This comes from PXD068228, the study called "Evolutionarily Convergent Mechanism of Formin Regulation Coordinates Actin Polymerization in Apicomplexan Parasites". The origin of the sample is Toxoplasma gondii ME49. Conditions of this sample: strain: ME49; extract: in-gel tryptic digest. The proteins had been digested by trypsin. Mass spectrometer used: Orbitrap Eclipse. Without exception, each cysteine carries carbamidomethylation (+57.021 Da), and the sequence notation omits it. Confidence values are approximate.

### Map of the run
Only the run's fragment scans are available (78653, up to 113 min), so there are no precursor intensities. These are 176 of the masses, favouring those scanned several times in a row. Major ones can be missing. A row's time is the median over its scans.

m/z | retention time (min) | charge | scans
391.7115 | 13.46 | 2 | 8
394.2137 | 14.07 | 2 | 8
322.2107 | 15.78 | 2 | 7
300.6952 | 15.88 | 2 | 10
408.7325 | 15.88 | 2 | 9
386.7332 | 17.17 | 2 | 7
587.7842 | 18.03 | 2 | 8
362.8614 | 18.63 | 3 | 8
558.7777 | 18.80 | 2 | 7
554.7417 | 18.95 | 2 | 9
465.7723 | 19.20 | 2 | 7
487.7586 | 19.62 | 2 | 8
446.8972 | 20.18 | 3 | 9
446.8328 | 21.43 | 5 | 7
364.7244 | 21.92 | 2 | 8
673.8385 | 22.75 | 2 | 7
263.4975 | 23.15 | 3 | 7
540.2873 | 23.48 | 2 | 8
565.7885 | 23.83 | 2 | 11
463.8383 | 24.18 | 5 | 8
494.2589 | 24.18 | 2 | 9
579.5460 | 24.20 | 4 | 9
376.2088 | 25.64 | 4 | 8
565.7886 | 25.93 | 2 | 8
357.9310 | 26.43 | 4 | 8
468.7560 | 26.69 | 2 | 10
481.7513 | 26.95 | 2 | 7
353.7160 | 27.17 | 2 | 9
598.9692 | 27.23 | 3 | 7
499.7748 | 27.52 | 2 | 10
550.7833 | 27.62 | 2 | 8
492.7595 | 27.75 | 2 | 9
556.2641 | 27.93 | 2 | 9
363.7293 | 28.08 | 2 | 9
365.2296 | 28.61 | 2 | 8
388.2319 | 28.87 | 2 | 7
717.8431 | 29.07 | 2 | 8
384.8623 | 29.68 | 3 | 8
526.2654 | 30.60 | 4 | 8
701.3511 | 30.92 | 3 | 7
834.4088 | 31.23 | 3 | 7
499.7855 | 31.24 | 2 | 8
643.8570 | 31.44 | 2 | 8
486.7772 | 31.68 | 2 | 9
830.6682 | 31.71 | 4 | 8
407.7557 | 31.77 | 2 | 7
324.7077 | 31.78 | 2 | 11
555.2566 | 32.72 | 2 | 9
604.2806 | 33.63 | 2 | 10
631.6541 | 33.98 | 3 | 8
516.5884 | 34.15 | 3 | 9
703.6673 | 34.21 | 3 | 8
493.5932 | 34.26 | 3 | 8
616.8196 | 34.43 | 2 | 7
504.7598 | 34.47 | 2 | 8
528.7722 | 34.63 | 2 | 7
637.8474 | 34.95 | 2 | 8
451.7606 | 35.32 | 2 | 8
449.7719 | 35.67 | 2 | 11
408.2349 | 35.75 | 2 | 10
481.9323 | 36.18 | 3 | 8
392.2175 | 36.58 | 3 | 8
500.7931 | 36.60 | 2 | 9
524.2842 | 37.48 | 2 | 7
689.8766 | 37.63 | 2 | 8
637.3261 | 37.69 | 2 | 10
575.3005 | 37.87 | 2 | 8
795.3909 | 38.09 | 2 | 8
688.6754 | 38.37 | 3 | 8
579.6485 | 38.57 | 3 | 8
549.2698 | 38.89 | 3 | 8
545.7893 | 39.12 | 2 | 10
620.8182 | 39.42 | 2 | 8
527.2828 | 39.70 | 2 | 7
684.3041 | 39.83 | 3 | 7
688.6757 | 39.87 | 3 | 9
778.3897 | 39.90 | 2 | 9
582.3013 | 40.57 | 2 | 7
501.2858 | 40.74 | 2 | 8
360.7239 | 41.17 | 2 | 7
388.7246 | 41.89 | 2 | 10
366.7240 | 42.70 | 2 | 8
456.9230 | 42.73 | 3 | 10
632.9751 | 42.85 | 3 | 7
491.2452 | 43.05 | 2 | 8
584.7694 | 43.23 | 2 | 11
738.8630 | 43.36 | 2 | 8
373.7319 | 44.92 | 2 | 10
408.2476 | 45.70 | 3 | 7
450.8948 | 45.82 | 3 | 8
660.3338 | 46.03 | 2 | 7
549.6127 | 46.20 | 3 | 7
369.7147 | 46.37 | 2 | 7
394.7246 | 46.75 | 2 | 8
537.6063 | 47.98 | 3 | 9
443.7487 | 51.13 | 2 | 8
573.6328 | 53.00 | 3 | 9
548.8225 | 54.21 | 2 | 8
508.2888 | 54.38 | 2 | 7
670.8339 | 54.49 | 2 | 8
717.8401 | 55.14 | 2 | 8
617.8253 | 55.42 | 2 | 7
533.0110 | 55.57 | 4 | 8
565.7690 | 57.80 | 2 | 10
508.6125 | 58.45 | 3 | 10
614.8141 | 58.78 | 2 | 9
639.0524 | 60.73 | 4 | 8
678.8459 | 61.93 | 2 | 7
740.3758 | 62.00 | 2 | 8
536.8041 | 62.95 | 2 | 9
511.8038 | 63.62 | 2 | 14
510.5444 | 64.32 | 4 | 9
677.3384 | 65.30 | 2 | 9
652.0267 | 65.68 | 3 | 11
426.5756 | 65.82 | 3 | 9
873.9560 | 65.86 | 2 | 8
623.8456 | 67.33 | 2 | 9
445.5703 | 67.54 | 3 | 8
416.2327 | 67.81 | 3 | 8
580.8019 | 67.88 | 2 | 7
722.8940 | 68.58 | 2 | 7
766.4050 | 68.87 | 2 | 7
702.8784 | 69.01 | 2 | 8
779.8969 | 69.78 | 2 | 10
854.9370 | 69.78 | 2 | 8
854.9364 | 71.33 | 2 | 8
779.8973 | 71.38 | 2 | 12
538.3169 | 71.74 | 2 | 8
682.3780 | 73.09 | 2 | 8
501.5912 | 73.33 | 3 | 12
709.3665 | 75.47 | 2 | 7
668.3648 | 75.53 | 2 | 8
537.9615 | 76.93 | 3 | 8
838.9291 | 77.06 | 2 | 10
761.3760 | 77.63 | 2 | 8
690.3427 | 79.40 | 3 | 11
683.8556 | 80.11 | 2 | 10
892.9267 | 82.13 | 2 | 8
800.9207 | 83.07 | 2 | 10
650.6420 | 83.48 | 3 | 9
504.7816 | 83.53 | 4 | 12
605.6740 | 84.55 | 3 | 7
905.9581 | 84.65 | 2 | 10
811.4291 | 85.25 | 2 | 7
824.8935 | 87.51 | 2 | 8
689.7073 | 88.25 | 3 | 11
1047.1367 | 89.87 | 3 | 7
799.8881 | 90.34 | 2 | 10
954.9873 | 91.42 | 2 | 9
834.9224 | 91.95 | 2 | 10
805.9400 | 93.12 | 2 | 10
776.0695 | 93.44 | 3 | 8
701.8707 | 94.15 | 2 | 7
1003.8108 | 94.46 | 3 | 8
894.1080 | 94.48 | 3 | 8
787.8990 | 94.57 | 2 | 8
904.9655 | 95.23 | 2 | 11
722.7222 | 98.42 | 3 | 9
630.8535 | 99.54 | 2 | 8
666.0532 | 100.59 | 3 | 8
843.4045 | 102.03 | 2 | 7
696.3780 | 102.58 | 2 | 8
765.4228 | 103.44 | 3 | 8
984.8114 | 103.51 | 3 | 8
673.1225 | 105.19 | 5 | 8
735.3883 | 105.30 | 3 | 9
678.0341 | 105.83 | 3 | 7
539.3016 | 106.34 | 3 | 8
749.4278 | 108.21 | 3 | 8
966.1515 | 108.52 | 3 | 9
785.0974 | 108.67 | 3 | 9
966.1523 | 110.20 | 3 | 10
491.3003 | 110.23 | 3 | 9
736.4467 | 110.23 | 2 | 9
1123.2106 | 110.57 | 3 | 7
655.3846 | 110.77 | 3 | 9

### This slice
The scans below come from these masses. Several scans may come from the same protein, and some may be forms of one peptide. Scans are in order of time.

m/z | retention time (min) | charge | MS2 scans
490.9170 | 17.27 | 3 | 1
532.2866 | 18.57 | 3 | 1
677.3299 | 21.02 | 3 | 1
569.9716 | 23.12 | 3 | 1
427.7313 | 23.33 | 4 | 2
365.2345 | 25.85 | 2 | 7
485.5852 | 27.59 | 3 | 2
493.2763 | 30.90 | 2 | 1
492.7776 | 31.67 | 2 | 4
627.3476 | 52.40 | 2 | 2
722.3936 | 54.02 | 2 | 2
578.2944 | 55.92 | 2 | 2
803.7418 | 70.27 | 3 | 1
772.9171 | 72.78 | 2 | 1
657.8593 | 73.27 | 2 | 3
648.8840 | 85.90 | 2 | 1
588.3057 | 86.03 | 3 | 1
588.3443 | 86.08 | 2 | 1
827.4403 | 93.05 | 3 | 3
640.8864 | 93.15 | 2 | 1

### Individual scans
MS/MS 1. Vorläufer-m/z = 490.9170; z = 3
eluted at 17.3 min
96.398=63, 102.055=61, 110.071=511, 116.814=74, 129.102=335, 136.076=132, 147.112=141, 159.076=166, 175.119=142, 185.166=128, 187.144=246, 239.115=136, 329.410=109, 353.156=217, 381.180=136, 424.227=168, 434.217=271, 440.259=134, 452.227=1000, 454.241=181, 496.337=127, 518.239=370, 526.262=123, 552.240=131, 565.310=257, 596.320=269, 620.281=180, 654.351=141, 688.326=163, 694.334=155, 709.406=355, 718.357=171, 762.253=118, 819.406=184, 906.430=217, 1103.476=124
Ions assigned:
110.071: immonium H
129.102: y1-H2O+
147.112: y1+
239.115: b2+
353.156: b3+
381.180: y3+
424.227: a4+
434.217: b4-H2O+
452.227: b4+
454.241: y4-CH4SO+
518.239: y4+
565.310: b5+
718.357: y6+
819.406: y7+
906.430: y8+
Best match: HTNVLSTSLHM[Oxidation]SK, probability 99%
Protein: Uncharacterized protein (TGME49_235380, S8EZW4)

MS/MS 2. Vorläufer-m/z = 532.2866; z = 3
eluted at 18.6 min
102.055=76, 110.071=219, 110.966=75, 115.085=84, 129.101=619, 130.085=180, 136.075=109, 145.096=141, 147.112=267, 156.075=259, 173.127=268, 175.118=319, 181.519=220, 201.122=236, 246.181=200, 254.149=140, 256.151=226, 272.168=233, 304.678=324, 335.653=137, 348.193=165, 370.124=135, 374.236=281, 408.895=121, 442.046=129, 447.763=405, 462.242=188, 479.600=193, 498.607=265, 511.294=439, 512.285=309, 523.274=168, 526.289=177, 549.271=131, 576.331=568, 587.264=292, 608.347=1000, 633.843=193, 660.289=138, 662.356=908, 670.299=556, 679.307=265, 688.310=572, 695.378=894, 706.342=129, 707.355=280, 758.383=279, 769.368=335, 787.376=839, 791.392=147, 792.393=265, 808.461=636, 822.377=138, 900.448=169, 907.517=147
Ions assigned:
102.055: immonium E
110.071: immonium H
129.101: y1-H2O+
130.085: y1-NH3+
147.112: y1+
173.127: internal-TV-CO
201.122: internal-TV
246.181: y2+
256.151: y5++
304.678: y6++
335.653: b6-H2O++
348.193: y7++
374.236: y4+
462.242: internal-PHAGV
511.294: y5+
587.264: b5+
608.347: y6+
670.299: b6-H2O+
688.310: b6+
695.378: y7+
769.368: b7-H2O+
787.376: b7+
808.461: y8+
Best match: KEEEATVISPHAGVK, probability 99%
Protein: AP2 domain transcription factor AP2X-4 (AP2X4, S8GEQ8)

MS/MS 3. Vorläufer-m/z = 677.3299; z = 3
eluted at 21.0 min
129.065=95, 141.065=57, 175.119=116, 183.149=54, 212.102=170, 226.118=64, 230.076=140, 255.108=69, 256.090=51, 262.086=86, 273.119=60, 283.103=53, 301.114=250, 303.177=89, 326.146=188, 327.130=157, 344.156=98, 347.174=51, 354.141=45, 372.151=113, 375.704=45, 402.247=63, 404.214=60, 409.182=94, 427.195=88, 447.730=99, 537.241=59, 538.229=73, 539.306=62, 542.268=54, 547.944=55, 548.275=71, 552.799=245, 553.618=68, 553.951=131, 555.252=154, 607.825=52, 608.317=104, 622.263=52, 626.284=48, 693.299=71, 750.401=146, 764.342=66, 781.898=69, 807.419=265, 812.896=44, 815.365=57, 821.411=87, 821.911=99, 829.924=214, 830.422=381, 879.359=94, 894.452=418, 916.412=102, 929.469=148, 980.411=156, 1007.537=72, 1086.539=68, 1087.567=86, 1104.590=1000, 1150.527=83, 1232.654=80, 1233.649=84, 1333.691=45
Ions assigned:
129.065: b2+
175.119: y1+
212.102: internal-PN
226.118: internal-QP
230.076: internal-GGD
273.119: a4+
283.103: b4-H2O+
301.114: b4+
303.177: y2+
326.146: internal-PNN
344.156: a5+
354.141: b5-H2O+
372.151: b5+
375.704: y6++
402.247: y3+
404.214: y7++
427.195: internal-PNNT
447.730: y8++
539.306: y4+
552.799: y10++
555.252: internal-PNNTQ
607.825: y11-H2O++
608.317: y11-NH3++
750.401: y6+
807.419: y7+
821.411: y15-NH3++
821.911: y15-NH3++ iso1
829.924: y15++
830.422: y15++ iso1
894.452: y8+
1007.537: y9+
1087.567: y10-NH3+
1104.590: y10+
1232.654: y11+
1233.649: y11+ iso1
1333.691: y12+
Best match: AGGDAPNNTQPLSGPNHVQR, probability 99%
Protein: AP2 domain transcription factor AP2X-4 (AP2X4, S8GEQ8)

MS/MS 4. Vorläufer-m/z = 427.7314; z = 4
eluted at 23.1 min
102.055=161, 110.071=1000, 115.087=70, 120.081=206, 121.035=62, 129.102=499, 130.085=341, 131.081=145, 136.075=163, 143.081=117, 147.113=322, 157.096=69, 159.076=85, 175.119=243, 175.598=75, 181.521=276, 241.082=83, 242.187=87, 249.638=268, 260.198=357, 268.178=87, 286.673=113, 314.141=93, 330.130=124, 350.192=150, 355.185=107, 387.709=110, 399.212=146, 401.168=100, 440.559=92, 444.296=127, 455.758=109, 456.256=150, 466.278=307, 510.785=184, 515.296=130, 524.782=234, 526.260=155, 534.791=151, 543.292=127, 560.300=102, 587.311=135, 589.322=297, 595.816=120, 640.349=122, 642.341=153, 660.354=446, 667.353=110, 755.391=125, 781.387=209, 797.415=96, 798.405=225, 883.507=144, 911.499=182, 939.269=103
Ions assigned:
102.055: immonium E
110.071: immonium H
115.087: internal-AA-CO
129.102: y1-H2O+
130.085: y1-NH3+
131.081: internal-SA-CO
143.081: internal-AA
147.113: y1+
159.076: internal-SA
242.187: y2-H2O+
260.198: y2+
268.178: b2-NH3+
330.130: internal-AEE
350.192: b9+++
355.185: b6-H2O++
399.212: y7++
401.168: internal-AAEE
440.559: b12+++
455.758: y8++
456.256: b8++
515.296: a4+
524.782: b9++
526.260: b4-NH3+
534.791: y10++
543.292: b4+
560.300: b10++
587.311: b11-NH3++
589.322: y5+
595.816: b11++
640.349: b5+
642.341: y6-H2O+
660.354: y6+
781.387: b14++
797.415: y7+
798.405: b7+
883.507: a8+
911.499: b8+
Best match: KREEPSALHAAEELK, probability 99%
Protein: AP2 domain transcription factor AP2X-4 (AP2X4, S8GEQ8)

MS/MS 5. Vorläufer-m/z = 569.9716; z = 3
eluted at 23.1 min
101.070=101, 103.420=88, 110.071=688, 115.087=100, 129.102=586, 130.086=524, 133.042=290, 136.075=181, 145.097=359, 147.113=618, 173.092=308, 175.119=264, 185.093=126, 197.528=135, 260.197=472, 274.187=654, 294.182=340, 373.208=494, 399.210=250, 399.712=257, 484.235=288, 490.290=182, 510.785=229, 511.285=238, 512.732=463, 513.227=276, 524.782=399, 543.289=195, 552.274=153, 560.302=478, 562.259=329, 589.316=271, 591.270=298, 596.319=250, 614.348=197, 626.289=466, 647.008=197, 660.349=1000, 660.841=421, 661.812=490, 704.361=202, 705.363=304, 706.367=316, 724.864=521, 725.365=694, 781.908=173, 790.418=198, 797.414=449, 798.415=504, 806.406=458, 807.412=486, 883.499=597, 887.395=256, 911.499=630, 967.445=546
Same neutral mass as scan 4, in a different charge state and at about the same time. Shared peaks include scan 4's b9++, b10++, y1+, y2+, y5+, y6+, y7+ and y7++.
Ions assigned:
110.071: immonium H
129.102: y1-H2O+
130.086: y1-NH3+
147.113: y1+
260.197: y2+
399.210: y7++
399.712: b7++
524.782: b9++
543.289: b4+
560.302: b10++
589.316: y5+
660.349: y6+
724.864: b13++
725.365: b13++ iso1
781.908: y14-NH3++
790.418: y14++
797.414: y7+
798.415: b7+
883.499: a8+
911.499: b8+
Best match: KREEPSALHAAEELK, probability 99%
Protein: AP2 domain transcription factor AP2X-4 (AP2X4, S8GEQ8)

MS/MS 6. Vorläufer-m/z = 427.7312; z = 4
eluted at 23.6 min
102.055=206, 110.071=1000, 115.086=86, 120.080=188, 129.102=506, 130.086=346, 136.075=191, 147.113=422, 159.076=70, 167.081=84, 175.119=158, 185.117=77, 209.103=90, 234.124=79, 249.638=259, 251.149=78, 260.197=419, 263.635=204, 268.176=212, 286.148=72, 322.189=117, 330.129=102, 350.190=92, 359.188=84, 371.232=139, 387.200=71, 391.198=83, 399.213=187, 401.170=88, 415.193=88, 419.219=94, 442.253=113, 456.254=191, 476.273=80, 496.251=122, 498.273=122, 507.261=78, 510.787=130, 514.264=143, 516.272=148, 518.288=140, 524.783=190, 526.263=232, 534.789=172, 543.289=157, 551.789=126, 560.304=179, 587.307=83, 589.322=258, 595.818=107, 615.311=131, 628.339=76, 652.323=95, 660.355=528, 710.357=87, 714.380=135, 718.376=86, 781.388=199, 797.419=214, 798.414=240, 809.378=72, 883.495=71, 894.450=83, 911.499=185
The same precursor as scan 4 and at about the same time. The peaks in common include that scan's b11++, y1+, y2+, y5+, y6+, y7+, y7++ and y10++.
Ions assigned:
102.055: immonium E
110.071: immonium H
129.102: y1-H2O+
130.086: y1-NH3+
147.113: y1+
159.076: internal-SA
209.103: internal-HA
251.149: internal-LH
260.197: y2+
263.635: b4-NH3++
268.176: b2-NH3+
322.189: internal-ALH
330.129: internal-AEE
350.190: b9+++
371.232: y3-H2O+
391.198: b7-NH3++
399.213: y7++
401.170: internal-AAEE
415.193: internal-REE
456.254: b8++
516.272: b9-NH3++
518.288: y4+
524.783: b9++
526.263: b4-NH3+
534.789: y10++
543.289: b4+
551.789: b10-NH3++
560.304: b10++
587.307: b11-NH3++
589.322: y5+
595.818: b11++
660.355: y6+
710.357: b6-NH3+
797.419: y7+
798.414: b7+
911.499: b8+
Best match: KREEPSALHAAEELK, probability 99%
Protein: AP2 domain transcription factor AP2X-4 (AP2X4, S8GEQ8)

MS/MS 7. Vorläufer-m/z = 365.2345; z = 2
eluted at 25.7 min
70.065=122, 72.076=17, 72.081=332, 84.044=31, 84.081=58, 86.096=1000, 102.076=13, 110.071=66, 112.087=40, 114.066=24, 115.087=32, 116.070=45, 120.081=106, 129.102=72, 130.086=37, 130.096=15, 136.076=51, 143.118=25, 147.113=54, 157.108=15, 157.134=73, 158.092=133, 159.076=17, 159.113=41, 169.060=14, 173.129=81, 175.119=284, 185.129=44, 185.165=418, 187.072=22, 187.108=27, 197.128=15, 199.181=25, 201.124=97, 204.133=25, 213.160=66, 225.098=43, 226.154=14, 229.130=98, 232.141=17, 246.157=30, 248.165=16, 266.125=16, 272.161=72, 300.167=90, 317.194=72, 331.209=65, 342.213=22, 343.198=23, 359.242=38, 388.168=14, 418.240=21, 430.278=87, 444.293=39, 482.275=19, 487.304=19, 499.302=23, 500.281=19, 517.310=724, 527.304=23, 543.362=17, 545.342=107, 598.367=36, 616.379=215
Ions assigned:
72.081: immonium V
86.096: immonium L/I
112.087: immonium R-NH3
157.108: y1-H2O+
157.134: internal-LA-CO
158.092: y1-NH3+
159.113: internal-VS-CO
173.129: internal-SL-CO
175.119: y1+
185.129: internal-LA
185.165: a2+
187.108: internal-VS
201.124: internal-SL
213.160: b2+
229.130: y2-NH3+
246.157: y2+
272.161: internal-SLA
300.167: y3-NH3+
317.194: y3+
343.198: internal-SLAA
430.278: y4+
499.302: y5-H2O+
500.281: y5-NH3+
517.310: y5+
598.367: y6-H2O+
616.379: y6+
Best match: LVSLAAR, probability 98%
Protein: AP2 domain transcription factor AP2X-4 (AP2X4, S8GEQ8)

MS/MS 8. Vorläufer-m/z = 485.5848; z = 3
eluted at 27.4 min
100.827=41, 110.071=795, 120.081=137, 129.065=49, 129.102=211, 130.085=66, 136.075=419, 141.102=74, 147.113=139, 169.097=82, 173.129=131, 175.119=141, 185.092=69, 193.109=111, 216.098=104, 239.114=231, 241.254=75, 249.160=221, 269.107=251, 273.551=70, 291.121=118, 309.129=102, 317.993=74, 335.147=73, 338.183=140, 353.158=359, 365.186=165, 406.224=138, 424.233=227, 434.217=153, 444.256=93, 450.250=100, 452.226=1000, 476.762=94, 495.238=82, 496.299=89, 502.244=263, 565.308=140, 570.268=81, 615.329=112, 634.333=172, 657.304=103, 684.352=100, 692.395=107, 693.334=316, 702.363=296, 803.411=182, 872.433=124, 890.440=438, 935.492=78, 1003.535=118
Relative to scan 1, this peptide measures about 16.00 Da lighter. The peaks in common include that scan's b2+, b3+, b4+, b5+ and y1+. Shifted by that mass: that scan's y3+ to 365.186, y4+ to 502.244, y6+ to 702.363, y7+ to 803.411, y8+ to 890.440.
Ions assigned:
110.071: immonium H
129.102: y1-H2O+
130.085: y1-NH3+
147.113: y1+
216.098: internal-TN
239.114: b2+
269.107: internal-HM
335.147: b3-H2O+
338.183: internal-SLH
353.158: b3+
365.186: y3+
424.233: a4+
434.217: b4-H2O+
452.226: b4+
502.244: y4+
565.308: b5+
615.329: y5+
634.333: b6-H2O+
684.352: y6-H2O+
702.363: y6+
803.411: y7+
872.433: y8-H2O+
890.440: y8+
935.492: b9-H2O+
1003.535: y9+
Best match: HTNVLSTSLHMSK, probability 99%
Protein: Uncharacterized protein (TGME49_235380, S8EZW4)

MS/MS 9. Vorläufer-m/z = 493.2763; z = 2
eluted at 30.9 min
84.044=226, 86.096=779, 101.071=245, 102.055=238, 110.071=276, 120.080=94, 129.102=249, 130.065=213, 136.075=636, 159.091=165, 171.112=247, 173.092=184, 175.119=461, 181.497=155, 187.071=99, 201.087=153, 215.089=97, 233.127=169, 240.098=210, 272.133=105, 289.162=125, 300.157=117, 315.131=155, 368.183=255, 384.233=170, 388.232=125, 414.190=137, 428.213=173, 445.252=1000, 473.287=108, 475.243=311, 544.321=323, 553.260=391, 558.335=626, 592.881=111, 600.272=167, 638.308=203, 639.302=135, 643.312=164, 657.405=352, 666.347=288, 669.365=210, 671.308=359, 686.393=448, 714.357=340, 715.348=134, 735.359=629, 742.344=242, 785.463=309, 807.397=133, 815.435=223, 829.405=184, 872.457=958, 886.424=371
Ions assigned:
84.044: immonium E-H2O
86.096: immonium L/I
101.071: immonium Q
102.055: immonium E
171.112: b2+
175.119: y1+
272.133: y2-NH3+
289.162: y2+
300.157: b3+
315.131: internal-GEQ
388.232: y3+
428.213: b4+
445.252: y4+
558.335: y5+
669.365: y6-NH3+
686.393: y6+
815.435: y7+
872.457: y8+
Best match: LGEQLGVNR, probability 99%
Protein: COPI associated protein (TGME49_267300, A0A125YXB7)
Apparently also in the isolation window: RPCWAAPYHYR, 3+, precursor 492.90. Ions: b3+ 414.190, y3+ 475.243, b4+ 600.272, y4+ 638.308, b5+ 671.308, y5+ 735.359, b6+ 742.344

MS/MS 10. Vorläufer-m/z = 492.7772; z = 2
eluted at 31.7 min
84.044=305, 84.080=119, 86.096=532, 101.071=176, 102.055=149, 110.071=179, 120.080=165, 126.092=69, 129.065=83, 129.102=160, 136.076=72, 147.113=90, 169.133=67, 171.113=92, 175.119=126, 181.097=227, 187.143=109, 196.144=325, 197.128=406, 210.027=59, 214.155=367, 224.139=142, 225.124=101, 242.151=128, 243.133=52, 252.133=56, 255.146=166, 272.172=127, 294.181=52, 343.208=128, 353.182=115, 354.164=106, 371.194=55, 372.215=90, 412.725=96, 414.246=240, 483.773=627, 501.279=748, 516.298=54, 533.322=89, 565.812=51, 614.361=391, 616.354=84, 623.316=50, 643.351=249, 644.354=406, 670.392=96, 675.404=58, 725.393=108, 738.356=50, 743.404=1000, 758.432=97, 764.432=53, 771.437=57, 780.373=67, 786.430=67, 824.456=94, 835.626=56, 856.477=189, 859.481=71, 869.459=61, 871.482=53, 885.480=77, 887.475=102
Ions assigned:
84.044: immonium E-H2O
86.096: immonium L/I
101.071: a1+
102.055: immonium E
175.119: y1+
214.155: a2+
224.139: b2-H2O+
225.124: b2-NH3+
242.151: b2+
243.133: internal-IE
255.146: y2-NH3+
272.172: y2+
343.208: y3+
353.182: b3-H2O+
354.164: b3-NH3+
371.194: b3+
414.246: y4+
483.773: precursor-H2O++
501.279: y5+
614.361: y6+
725.393: y7-H2O+
743.404: y7+
Best match: QIEISAAPR, probability 99%
Protein: AP2 domain transcription factor AP2X-4 (AP2X4, S8GEQ8)

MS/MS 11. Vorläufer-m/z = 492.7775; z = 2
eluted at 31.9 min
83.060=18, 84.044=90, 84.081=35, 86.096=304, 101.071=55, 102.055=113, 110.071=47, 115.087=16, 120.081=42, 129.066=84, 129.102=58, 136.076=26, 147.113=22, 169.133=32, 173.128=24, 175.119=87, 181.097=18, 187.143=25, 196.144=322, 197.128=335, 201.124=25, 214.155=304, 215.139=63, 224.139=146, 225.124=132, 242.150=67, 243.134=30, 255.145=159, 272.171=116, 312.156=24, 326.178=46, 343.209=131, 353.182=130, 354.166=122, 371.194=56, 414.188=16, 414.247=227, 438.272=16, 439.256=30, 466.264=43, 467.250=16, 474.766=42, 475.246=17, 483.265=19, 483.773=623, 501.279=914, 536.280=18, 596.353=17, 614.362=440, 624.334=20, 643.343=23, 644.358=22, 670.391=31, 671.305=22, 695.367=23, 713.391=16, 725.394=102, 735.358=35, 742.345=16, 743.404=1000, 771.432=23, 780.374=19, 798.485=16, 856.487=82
Same precursor as scan 10 and at about the same time. Shared peaks include scan 10's b3+, y1+, y2+, y3+, y4+, y5+, y6+ and y7+.
Ions assigned:
84.044: immonium E-H2O
86.096: immonium L/I
101.071: a1+
102.055: immonium E
173.128: internal-IS-CO
175.119: y1+
201.124: internal-IS
214.155: a2+
215.139: internal-IE-CO
224.139: b2-H2O+
225.124: b2-NH3+
242.150: b2+
243.134: internal-IE
255.145: y2-NH3+
272.171: y2+
343.209: y3+
353.182: b3-H2O+
354.166: b3-NH3+
371.194: b3+
414.247: y4+
466.264: b4-H2O+
467.250: b4-NH3+
483.265: y5-H2O+
483.773: precursor-H2O++
501.279: y5+
596.353: y6-H2O+
614.362: y6+
624.334: b6-H2O+
695.367: b7-H2O+
725.394: y7-H2O+
743.404: y7+
856.487: y8+
Best match: QIEISAAPR, probability 99%
Protein: AP2 domain transcription factor AP2X-4 (AP2X4, S8GEQ8)

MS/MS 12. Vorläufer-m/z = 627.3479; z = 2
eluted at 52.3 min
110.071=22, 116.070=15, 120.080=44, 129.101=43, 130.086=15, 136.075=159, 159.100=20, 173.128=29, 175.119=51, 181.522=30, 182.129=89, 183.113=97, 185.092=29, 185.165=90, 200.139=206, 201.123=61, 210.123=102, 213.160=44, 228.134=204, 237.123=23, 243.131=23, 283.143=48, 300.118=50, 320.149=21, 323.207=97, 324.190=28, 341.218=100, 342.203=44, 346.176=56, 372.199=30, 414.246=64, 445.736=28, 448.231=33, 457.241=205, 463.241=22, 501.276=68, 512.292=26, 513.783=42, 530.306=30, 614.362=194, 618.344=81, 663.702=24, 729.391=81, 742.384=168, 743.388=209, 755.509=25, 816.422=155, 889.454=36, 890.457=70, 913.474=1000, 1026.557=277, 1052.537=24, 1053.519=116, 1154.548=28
Ions assigned:
173.128: internal-LS-CO
175.119: y1+
183.113: internal-LS-H2O
185.092: internal-PS
185.165: internal-VL-CO
200.139: a2+
201.123: internal-LS
210.123: b2-H2O+
213.160: internal-VL
228.134: b2+
300.118: internal-PSD
323.207: b3-H2O+
324.190: b3-NH3+
341.218: b3+
414.246: y4+
448.231: y9-H2O++
457.241: y9++
501.276: y5+
513.783: y10++
614.362: y6+
618.344: precursor-H2O++
729.391: y7+
816.422: y8+
913.474: y9+
1026.557: y10+
Best match: QVLPSDLSPAAR, probability 99%
Protein: AP2 domain transcription factor AP2X-4 (AP2X4, S8GEQ8)

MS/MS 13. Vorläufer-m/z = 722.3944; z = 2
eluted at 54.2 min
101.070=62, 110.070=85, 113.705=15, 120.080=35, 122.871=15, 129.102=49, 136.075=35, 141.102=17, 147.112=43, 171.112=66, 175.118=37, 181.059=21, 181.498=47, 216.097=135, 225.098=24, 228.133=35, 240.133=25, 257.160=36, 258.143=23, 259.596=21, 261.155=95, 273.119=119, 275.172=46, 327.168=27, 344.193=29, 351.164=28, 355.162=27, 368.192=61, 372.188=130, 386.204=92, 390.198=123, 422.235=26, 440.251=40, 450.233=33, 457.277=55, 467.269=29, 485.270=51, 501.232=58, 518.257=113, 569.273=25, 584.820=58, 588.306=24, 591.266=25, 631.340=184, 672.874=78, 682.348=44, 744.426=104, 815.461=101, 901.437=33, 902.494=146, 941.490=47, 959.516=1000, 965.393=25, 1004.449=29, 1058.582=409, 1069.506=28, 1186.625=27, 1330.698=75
Ions assigned:
101.070: immonium Q
129.102: y1-H2O+
147.112: y1+
171.112: b2+
216.097: internal-SQ
228.133: internal-QV
240.133: b3-H2O+
258.143: b3+
261.155: y3+
273.119: internal-GSQ
368.192: b4-H2O+
372.188: y4-H2O+
386.204: b4+
390.198: y4+
457.277: a5+
485.270: b5+
501.232: y5-NH3+
518.257: y5+
584.820: y12-H2O++
631.340: y6+
682.348: b8-H2O+
744.426: y7+
815.461: y8+
902.494: y9+
959.516: y10+
1058.582: y11+
1330.698: y14+
Best match: IGSQVGSALLQEGGK, probability 99%
Protein: COPI associated protein (TGME49_267300, A0A125YXB7)

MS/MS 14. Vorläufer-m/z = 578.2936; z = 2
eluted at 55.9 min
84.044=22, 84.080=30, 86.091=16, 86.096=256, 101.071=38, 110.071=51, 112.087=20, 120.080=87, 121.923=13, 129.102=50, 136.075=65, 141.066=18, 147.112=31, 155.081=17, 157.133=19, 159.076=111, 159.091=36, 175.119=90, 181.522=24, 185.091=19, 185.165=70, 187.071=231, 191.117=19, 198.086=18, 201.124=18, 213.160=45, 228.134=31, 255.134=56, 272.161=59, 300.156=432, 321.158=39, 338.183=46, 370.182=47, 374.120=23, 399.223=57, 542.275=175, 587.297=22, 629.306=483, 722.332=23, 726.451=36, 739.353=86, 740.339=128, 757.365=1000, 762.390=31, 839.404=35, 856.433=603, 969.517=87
Ions assigned:
84.044: immonium Q-NH3
86.096: immonium L/I
101.071: immonium Q
112.087: immonium R-NH3
120.080: immonium F
136.075: immonium Y
159.076: a2+
175.119: y1+
185.165: internal-LV-CO
187.071: b2+
213.160: internal-LV
228.134: internal-VQ
272.161: a3+
300.156: b3+
321.158: y2-NH3+
338.183: y2+
370.182: y6-H2O++
399.223: b4+
542.275: y4+
629.306: y5+
739.353: y6-H2O+
740.339: y6-NH3+
757.365: y6+
839.404: y7-NH3+
856.433: y7+
969.517: y8+
Best match: DALVQSGFYR, probability 99%
Protein: AP2 domain transcription factor AP2X-4 (AP2X4, S8GEQ8)

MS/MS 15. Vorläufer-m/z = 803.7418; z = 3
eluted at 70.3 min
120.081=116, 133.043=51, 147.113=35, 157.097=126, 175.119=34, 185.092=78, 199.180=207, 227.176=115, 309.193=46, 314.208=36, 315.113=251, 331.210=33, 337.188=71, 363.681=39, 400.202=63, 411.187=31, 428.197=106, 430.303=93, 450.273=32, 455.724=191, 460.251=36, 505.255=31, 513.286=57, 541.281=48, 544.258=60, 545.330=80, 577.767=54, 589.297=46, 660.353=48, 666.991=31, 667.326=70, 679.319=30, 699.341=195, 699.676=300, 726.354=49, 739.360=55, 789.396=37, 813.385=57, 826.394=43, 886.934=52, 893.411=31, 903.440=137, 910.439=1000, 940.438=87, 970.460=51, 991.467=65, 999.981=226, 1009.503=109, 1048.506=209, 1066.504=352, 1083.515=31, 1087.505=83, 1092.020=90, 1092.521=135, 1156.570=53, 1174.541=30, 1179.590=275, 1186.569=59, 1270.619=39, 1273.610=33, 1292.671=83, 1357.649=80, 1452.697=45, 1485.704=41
Ions assigned:
120.081: immonium F
157.097: internal-VG
175.119: y1+
185.092: internal-SP
199.180: a2+
227.176: b2+
314.208: b3+
331.210: y3+
363.681: y6++
411.187: internal-SPPE
455.724: y8++
460.251: y4+
505.255: y9++
589.297: y5+
699.341: y19+++
699.676: y19+++ iso1
726.354: y6+
813.385: y7+
886.934: y16++
893.411: y8-NH3+
910.439: y8+
991.467: y18-NH3++
999.981: y18++
1009.503: y9+
1048.506: y19++
1083.515: y20-NH3++
1092.020: y20++
1092.521: y20++ iso1
1156.570: y10+
1270.619: y11+
1357.649: y12+
1485.704: y13+
Best match: LISPPESSLQSNFVPSHEEVGR, probability 99%
Protein: Uncharacterized protein (TGME49_235380, S8EZW4)

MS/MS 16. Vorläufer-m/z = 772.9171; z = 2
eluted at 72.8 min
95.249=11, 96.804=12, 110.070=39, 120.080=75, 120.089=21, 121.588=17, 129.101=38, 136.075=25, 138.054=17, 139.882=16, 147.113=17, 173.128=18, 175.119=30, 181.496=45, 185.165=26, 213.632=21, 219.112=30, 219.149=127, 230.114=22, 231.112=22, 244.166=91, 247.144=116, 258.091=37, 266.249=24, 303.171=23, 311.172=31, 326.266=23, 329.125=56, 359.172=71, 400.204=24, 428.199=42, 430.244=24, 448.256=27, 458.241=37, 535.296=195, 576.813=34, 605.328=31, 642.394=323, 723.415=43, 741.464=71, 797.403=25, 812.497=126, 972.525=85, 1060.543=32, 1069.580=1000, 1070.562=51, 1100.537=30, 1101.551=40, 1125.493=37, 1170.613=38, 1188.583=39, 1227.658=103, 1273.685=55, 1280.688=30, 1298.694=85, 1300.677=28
Ions assigned:
120.080: immonium F
175.119: y1+
219.112: internal-FA
219.149: a2+
230.114: internal-AGT
247.144: b2+
258.091: internal-PC
329.125: internal-PCA
428.199: internal-PCAV
458.241: b5-H2O+
535.296: y10++
576.813: y11-H2O++
605.328: y12-H2O++
642.394: y6+
741.464: y7+
812.497: y8+
972.525: y9+
1069.580: y10+
1170.613: b12+
1227.658: y12+
1280.688: y13-H2O+
1298.694: y13+
Best match: VFAGTPCAVPAVSLR, probability 99%
Protein: AP2 domain transcription factor AP2X-4 (AP2X4, S8GEQ8)

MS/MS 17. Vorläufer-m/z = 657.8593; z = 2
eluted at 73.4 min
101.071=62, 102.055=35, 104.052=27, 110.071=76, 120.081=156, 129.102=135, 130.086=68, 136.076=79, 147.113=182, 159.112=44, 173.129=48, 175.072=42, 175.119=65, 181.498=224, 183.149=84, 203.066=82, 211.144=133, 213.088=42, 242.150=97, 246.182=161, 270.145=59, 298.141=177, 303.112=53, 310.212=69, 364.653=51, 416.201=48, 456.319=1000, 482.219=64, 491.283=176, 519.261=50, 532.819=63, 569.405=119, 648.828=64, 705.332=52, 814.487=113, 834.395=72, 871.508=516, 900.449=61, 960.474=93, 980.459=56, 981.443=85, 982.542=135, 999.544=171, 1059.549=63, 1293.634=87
Ions assigned:
101.071: immonium Q
104.052: immonium M
129.102: y1-H2O+
130.086: y1-NH3+
147.113: y1+
175.072: a2+
183.149: internal-IP-CO
203.066: b2+
211.144: internal-IP
242.150: internal-LQ
246.182: y2+
298.141: b3-H2O+
303.112: internal-GNM
310.212: internal-PIV
456.319: y4+
569.405: y5+
814.487: y7+
871.508: y8+
982.542: y9-NH3+
Best match: DSLQGNMIPIVK, probability 99%
Protein: Uncharacterized protein (TGME49_235380, S8EZW4)

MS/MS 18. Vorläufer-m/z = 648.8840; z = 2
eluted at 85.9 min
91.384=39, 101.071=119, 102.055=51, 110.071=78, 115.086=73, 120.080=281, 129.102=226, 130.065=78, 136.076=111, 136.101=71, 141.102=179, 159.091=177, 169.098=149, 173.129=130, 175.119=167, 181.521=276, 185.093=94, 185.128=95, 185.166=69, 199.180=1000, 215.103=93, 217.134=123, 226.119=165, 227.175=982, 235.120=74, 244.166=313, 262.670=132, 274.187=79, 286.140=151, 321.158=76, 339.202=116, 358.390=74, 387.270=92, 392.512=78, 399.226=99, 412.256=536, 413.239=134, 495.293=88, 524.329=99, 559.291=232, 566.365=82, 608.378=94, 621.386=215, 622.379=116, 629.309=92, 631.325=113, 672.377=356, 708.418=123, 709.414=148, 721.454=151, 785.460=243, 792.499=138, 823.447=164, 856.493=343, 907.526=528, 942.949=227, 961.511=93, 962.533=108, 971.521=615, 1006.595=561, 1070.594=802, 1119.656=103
Ions assigned:
129.102: y1-H2O+
141.102: internal-PA-CO
169.098: internal-PA
185.128: internal-AL
199.180: a2+
215.103: internal-VD
227.175: b2+
244.166: y2+
286.140: internal-VDA
399.226: internal-LVDA
412.256: y4+
413.239: internal-DALL
495.293: y5-CH4SO+
559.291: y5+
608.378: y6-CH4SO+
672.377: y6+
785.460: y7+
792.499: y8-CH4SO+
856.493: y8+
907.526: y9-CH4SO+
971.521: y9+
1006.595: y10-CH4SO+
1070.594: y10+
Best match: LLVDALLM[Oxidation]PAPK, probability 99%
Protein: AP2 domain transcription factor AP2X-4 (AP2X4, S8GEQ8)

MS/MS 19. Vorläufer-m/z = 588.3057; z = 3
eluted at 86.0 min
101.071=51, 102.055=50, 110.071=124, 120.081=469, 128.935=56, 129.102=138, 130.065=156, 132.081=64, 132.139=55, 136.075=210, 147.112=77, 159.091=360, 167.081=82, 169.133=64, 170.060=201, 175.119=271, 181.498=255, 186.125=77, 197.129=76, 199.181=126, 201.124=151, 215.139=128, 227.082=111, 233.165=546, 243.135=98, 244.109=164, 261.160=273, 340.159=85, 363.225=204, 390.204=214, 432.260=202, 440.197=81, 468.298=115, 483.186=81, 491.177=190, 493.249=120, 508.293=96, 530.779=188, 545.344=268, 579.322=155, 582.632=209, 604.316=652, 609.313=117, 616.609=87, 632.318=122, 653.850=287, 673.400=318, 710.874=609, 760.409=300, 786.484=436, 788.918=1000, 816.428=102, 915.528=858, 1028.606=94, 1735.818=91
Ions assigned:
120.081: immonium F
136.075: immonium Y
159.091: immonium W
175.119: y1+
201.124: internal-LS
244.109: b2+
363.225: y6++
440.197: b4-NH3+
483.186: internal-FGYD
530.779: y9++
582.632: precursor-NH3+++
604.316: y10++
653.850: y11++
710.874: y12++
760.409: y13++
788.918: y14++
Best match: WGVNVFGYDLSPPRR, probability 99%
Protein: Uncharacterized protein (TGME49_235380, S8EZW4)
Apparently also in the isolation window: FLELQLGSLR, 2+, precursor 588.34. Ions: b2+ 261.160, b3+ 390.204, y4+ 432.260, y5+ 545.344, y6+ 673.400, y7+ 786.484, y8+ 915.528, y9+ 1028.606

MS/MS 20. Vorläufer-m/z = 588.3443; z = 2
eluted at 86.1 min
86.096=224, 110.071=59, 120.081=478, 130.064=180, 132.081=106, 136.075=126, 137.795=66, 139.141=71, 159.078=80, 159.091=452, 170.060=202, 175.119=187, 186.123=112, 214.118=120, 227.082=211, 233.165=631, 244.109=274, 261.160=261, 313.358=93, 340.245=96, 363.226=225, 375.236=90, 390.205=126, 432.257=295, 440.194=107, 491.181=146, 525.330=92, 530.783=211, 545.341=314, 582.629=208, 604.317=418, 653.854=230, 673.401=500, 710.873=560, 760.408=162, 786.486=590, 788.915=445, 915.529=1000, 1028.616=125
Ions assigned:
86.096: immonium L/I
120.081: immonium F
175.119: y1+
233.165: a2+
261.160: b2+
375.236: y3+
390.205: b3+
432.257: y4+
545.341: y5+
673.401: y6+
786.486: y7+
915.529: y8+
1028.616: y9+
Best match: FLELQLGSLR, probability 99%
Protein: AP2 domain transcription factor AP2X-4 (AP2X4, S8GEQ8)

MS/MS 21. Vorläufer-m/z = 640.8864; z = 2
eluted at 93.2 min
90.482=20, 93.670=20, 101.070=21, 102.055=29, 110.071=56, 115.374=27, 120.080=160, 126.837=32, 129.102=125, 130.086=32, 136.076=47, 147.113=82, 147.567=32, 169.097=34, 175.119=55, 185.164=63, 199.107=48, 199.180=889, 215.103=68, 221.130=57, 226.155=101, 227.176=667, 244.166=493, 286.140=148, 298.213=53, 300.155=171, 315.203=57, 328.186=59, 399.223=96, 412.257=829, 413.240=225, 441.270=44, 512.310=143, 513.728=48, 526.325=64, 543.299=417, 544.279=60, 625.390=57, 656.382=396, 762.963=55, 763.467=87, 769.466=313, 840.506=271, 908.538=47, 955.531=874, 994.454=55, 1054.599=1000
Compared with scan 18, this peptide measures about 16.00 Da lighter. The peaks in common include scan 18's b2+, y2+ and y4+. Moved by the same mass: scan 18's y5+ to 543.299, y6+ to 656.382, y7+ to 769.466, y8+ to 840.506, y9+ to 955.531.
Ions assigned:
129.102: y1-H2O+
130.086: y1-NH3+
147.113: y1+
169.097: internal-PA
199.180: a2+
215.103: internal-VD
226.155: y2-H2O+
227.176: b2+
244.166: y2+
286.140: internal-VDA
298.213: internal-ALL
300.155: internal-DAL
315.203: y3+
328.186: internal-LVD
399.223: internal-LVDA
412.257: y4+
413.240: internal-DALL
441.270: b4+
512.310: b5+
543.299: y5+
625.390: b6+
656.382: y6+
769.466: y7+
840.506: y8+
955.531: y9+
1054.599: y10+
Best match: LLVDALLMPAPK, probability 99%
Protein: AP2 domain transcription factor AP2X-4 (AP2X4, S8GEQ8)

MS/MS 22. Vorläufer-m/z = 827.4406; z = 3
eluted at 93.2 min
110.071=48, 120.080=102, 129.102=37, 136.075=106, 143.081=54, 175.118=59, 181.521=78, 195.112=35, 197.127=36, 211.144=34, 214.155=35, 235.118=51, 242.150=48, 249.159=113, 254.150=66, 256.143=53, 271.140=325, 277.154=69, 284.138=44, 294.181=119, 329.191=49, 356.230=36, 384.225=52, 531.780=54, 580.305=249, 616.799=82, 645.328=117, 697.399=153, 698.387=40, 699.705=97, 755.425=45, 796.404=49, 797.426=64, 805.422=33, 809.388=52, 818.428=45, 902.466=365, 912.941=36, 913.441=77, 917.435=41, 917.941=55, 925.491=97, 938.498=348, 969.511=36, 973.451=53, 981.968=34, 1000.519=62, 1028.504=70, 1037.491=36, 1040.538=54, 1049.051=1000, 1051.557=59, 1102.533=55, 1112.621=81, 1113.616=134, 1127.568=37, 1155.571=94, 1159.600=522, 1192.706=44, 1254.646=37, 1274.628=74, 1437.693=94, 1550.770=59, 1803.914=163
Ions assigned:
110.071: immonium H
120.080: immonium F
136.075: immonium Y
143.081: b2+
175.118: y1+
195.112: internal-PP
197.127: internal-PV
211.144: internal-LP
214.155: internal-QL-CO
235.118: internal-PH
242.150: internal-QL
249.159: internal-IY-CO
254.150: internal-VPG
271.140: b3+
277.154: internal-IY
294.181: internal-PPV
356.230: a4+
384.225: b4+
531.780: y8++
580.305: y9++
645.328: internal-PGVIYD
797.426: y6+
902.466: y15++
925.491: y7+
1000.519: y17++
1040.538: y18-NH3++
1049.051: y18++
1159.600: y9+
1274.628: y10+
1437.693: y11+
1550.770: y12+
1803.914: y15+
Best match: AAQLPPVPGVIYDPHQYQFLAR, probability 99%
Protein: AP2 domain transcription factor AP2X-4 (AP2X4, S8GEQ8)

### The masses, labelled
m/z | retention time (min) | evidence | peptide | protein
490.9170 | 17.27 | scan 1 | HTNVLSTSLHM[Oxidation]SK | Uncharacterized protein (S8EZW4)
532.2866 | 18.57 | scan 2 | KEEEATVISPHAGVK | AP2X4
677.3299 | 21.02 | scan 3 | AGGDAPNNTQPLSGPNHVQR | AP2X4
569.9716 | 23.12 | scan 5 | KREEPSALHAAEELK | AP2X4
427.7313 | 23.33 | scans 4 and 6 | KREEPSALHAAEELK | AP2X4
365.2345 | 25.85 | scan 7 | LVSLAAR | AP2X4
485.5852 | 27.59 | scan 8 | HTNVLSTSLHMSK | Uncharacterized protein (S8EZW4)
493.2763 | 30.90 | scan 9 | LGEQLGVNR | COPI associated protein (A0A125YXB7)
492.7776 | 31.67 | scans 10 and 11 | QIEISAAPR | AP2X4
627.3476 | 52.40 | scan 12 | QVLPSDLSPAAR | AP2X4
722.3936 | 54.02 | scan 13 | IGSQVGSALLQEGGK | COPI associated protein (A0A125YXB7)
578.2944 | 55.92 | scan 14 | DALVQSGFYR | AP2X4
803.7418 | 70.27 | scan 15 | LISPPESSLQSNFVPSHEEVGR | Uncharacterized protein (S8EZW4)
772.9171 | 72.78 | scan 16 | VFAGTPCAVPAVSLR | AP2X4
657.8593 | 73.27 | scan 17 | DSLQGNMIPIVK | Uncharacterized protein (S8EZW4)
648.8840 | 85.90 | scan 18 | LLVDALLM[Oxidation]PAPK | AP2X4
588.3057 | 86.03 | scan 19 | WGVNVFGYDLSPPRR | Uncharacterized protein (S8EZW4)
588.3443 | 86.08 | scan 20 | FLELQLGSLR | AP2X4
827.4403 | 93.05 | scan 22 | AAQLPPVPGVIYDPHQYQFLAR | AP2X4
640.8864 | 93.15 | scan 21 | LLVDALLMPAPK | AP2X4

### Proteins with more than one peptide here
- Scans 1, 8, 15, 17 and 19: 4 peptides of Uncharacterized protein (TGME49_235380, S8EZW4). These scans cover residues 437-451, 481-493, 534-555 and 565-576 of its 583 residues.
- Scans 2, 3, 4, 5, 6, 7, 10, 11, 12, 14, 16, 18, 20, 21 and 22: 11 peptides of AP2 domain transcription factor AP2X-4 (AP2X4, S8GEQ8). These scans cover residues 332-355, 434-445, 452-480, 602-616, 741-755, 795-806, 813-832 and 860-879 of its 896 residues.
- Scans 9 and 13: 2 peptides of COPI associated protein (TGME49_267300, A0A125YXB7). These scans cover residues 76-90 and 246-254 of its 265 residues.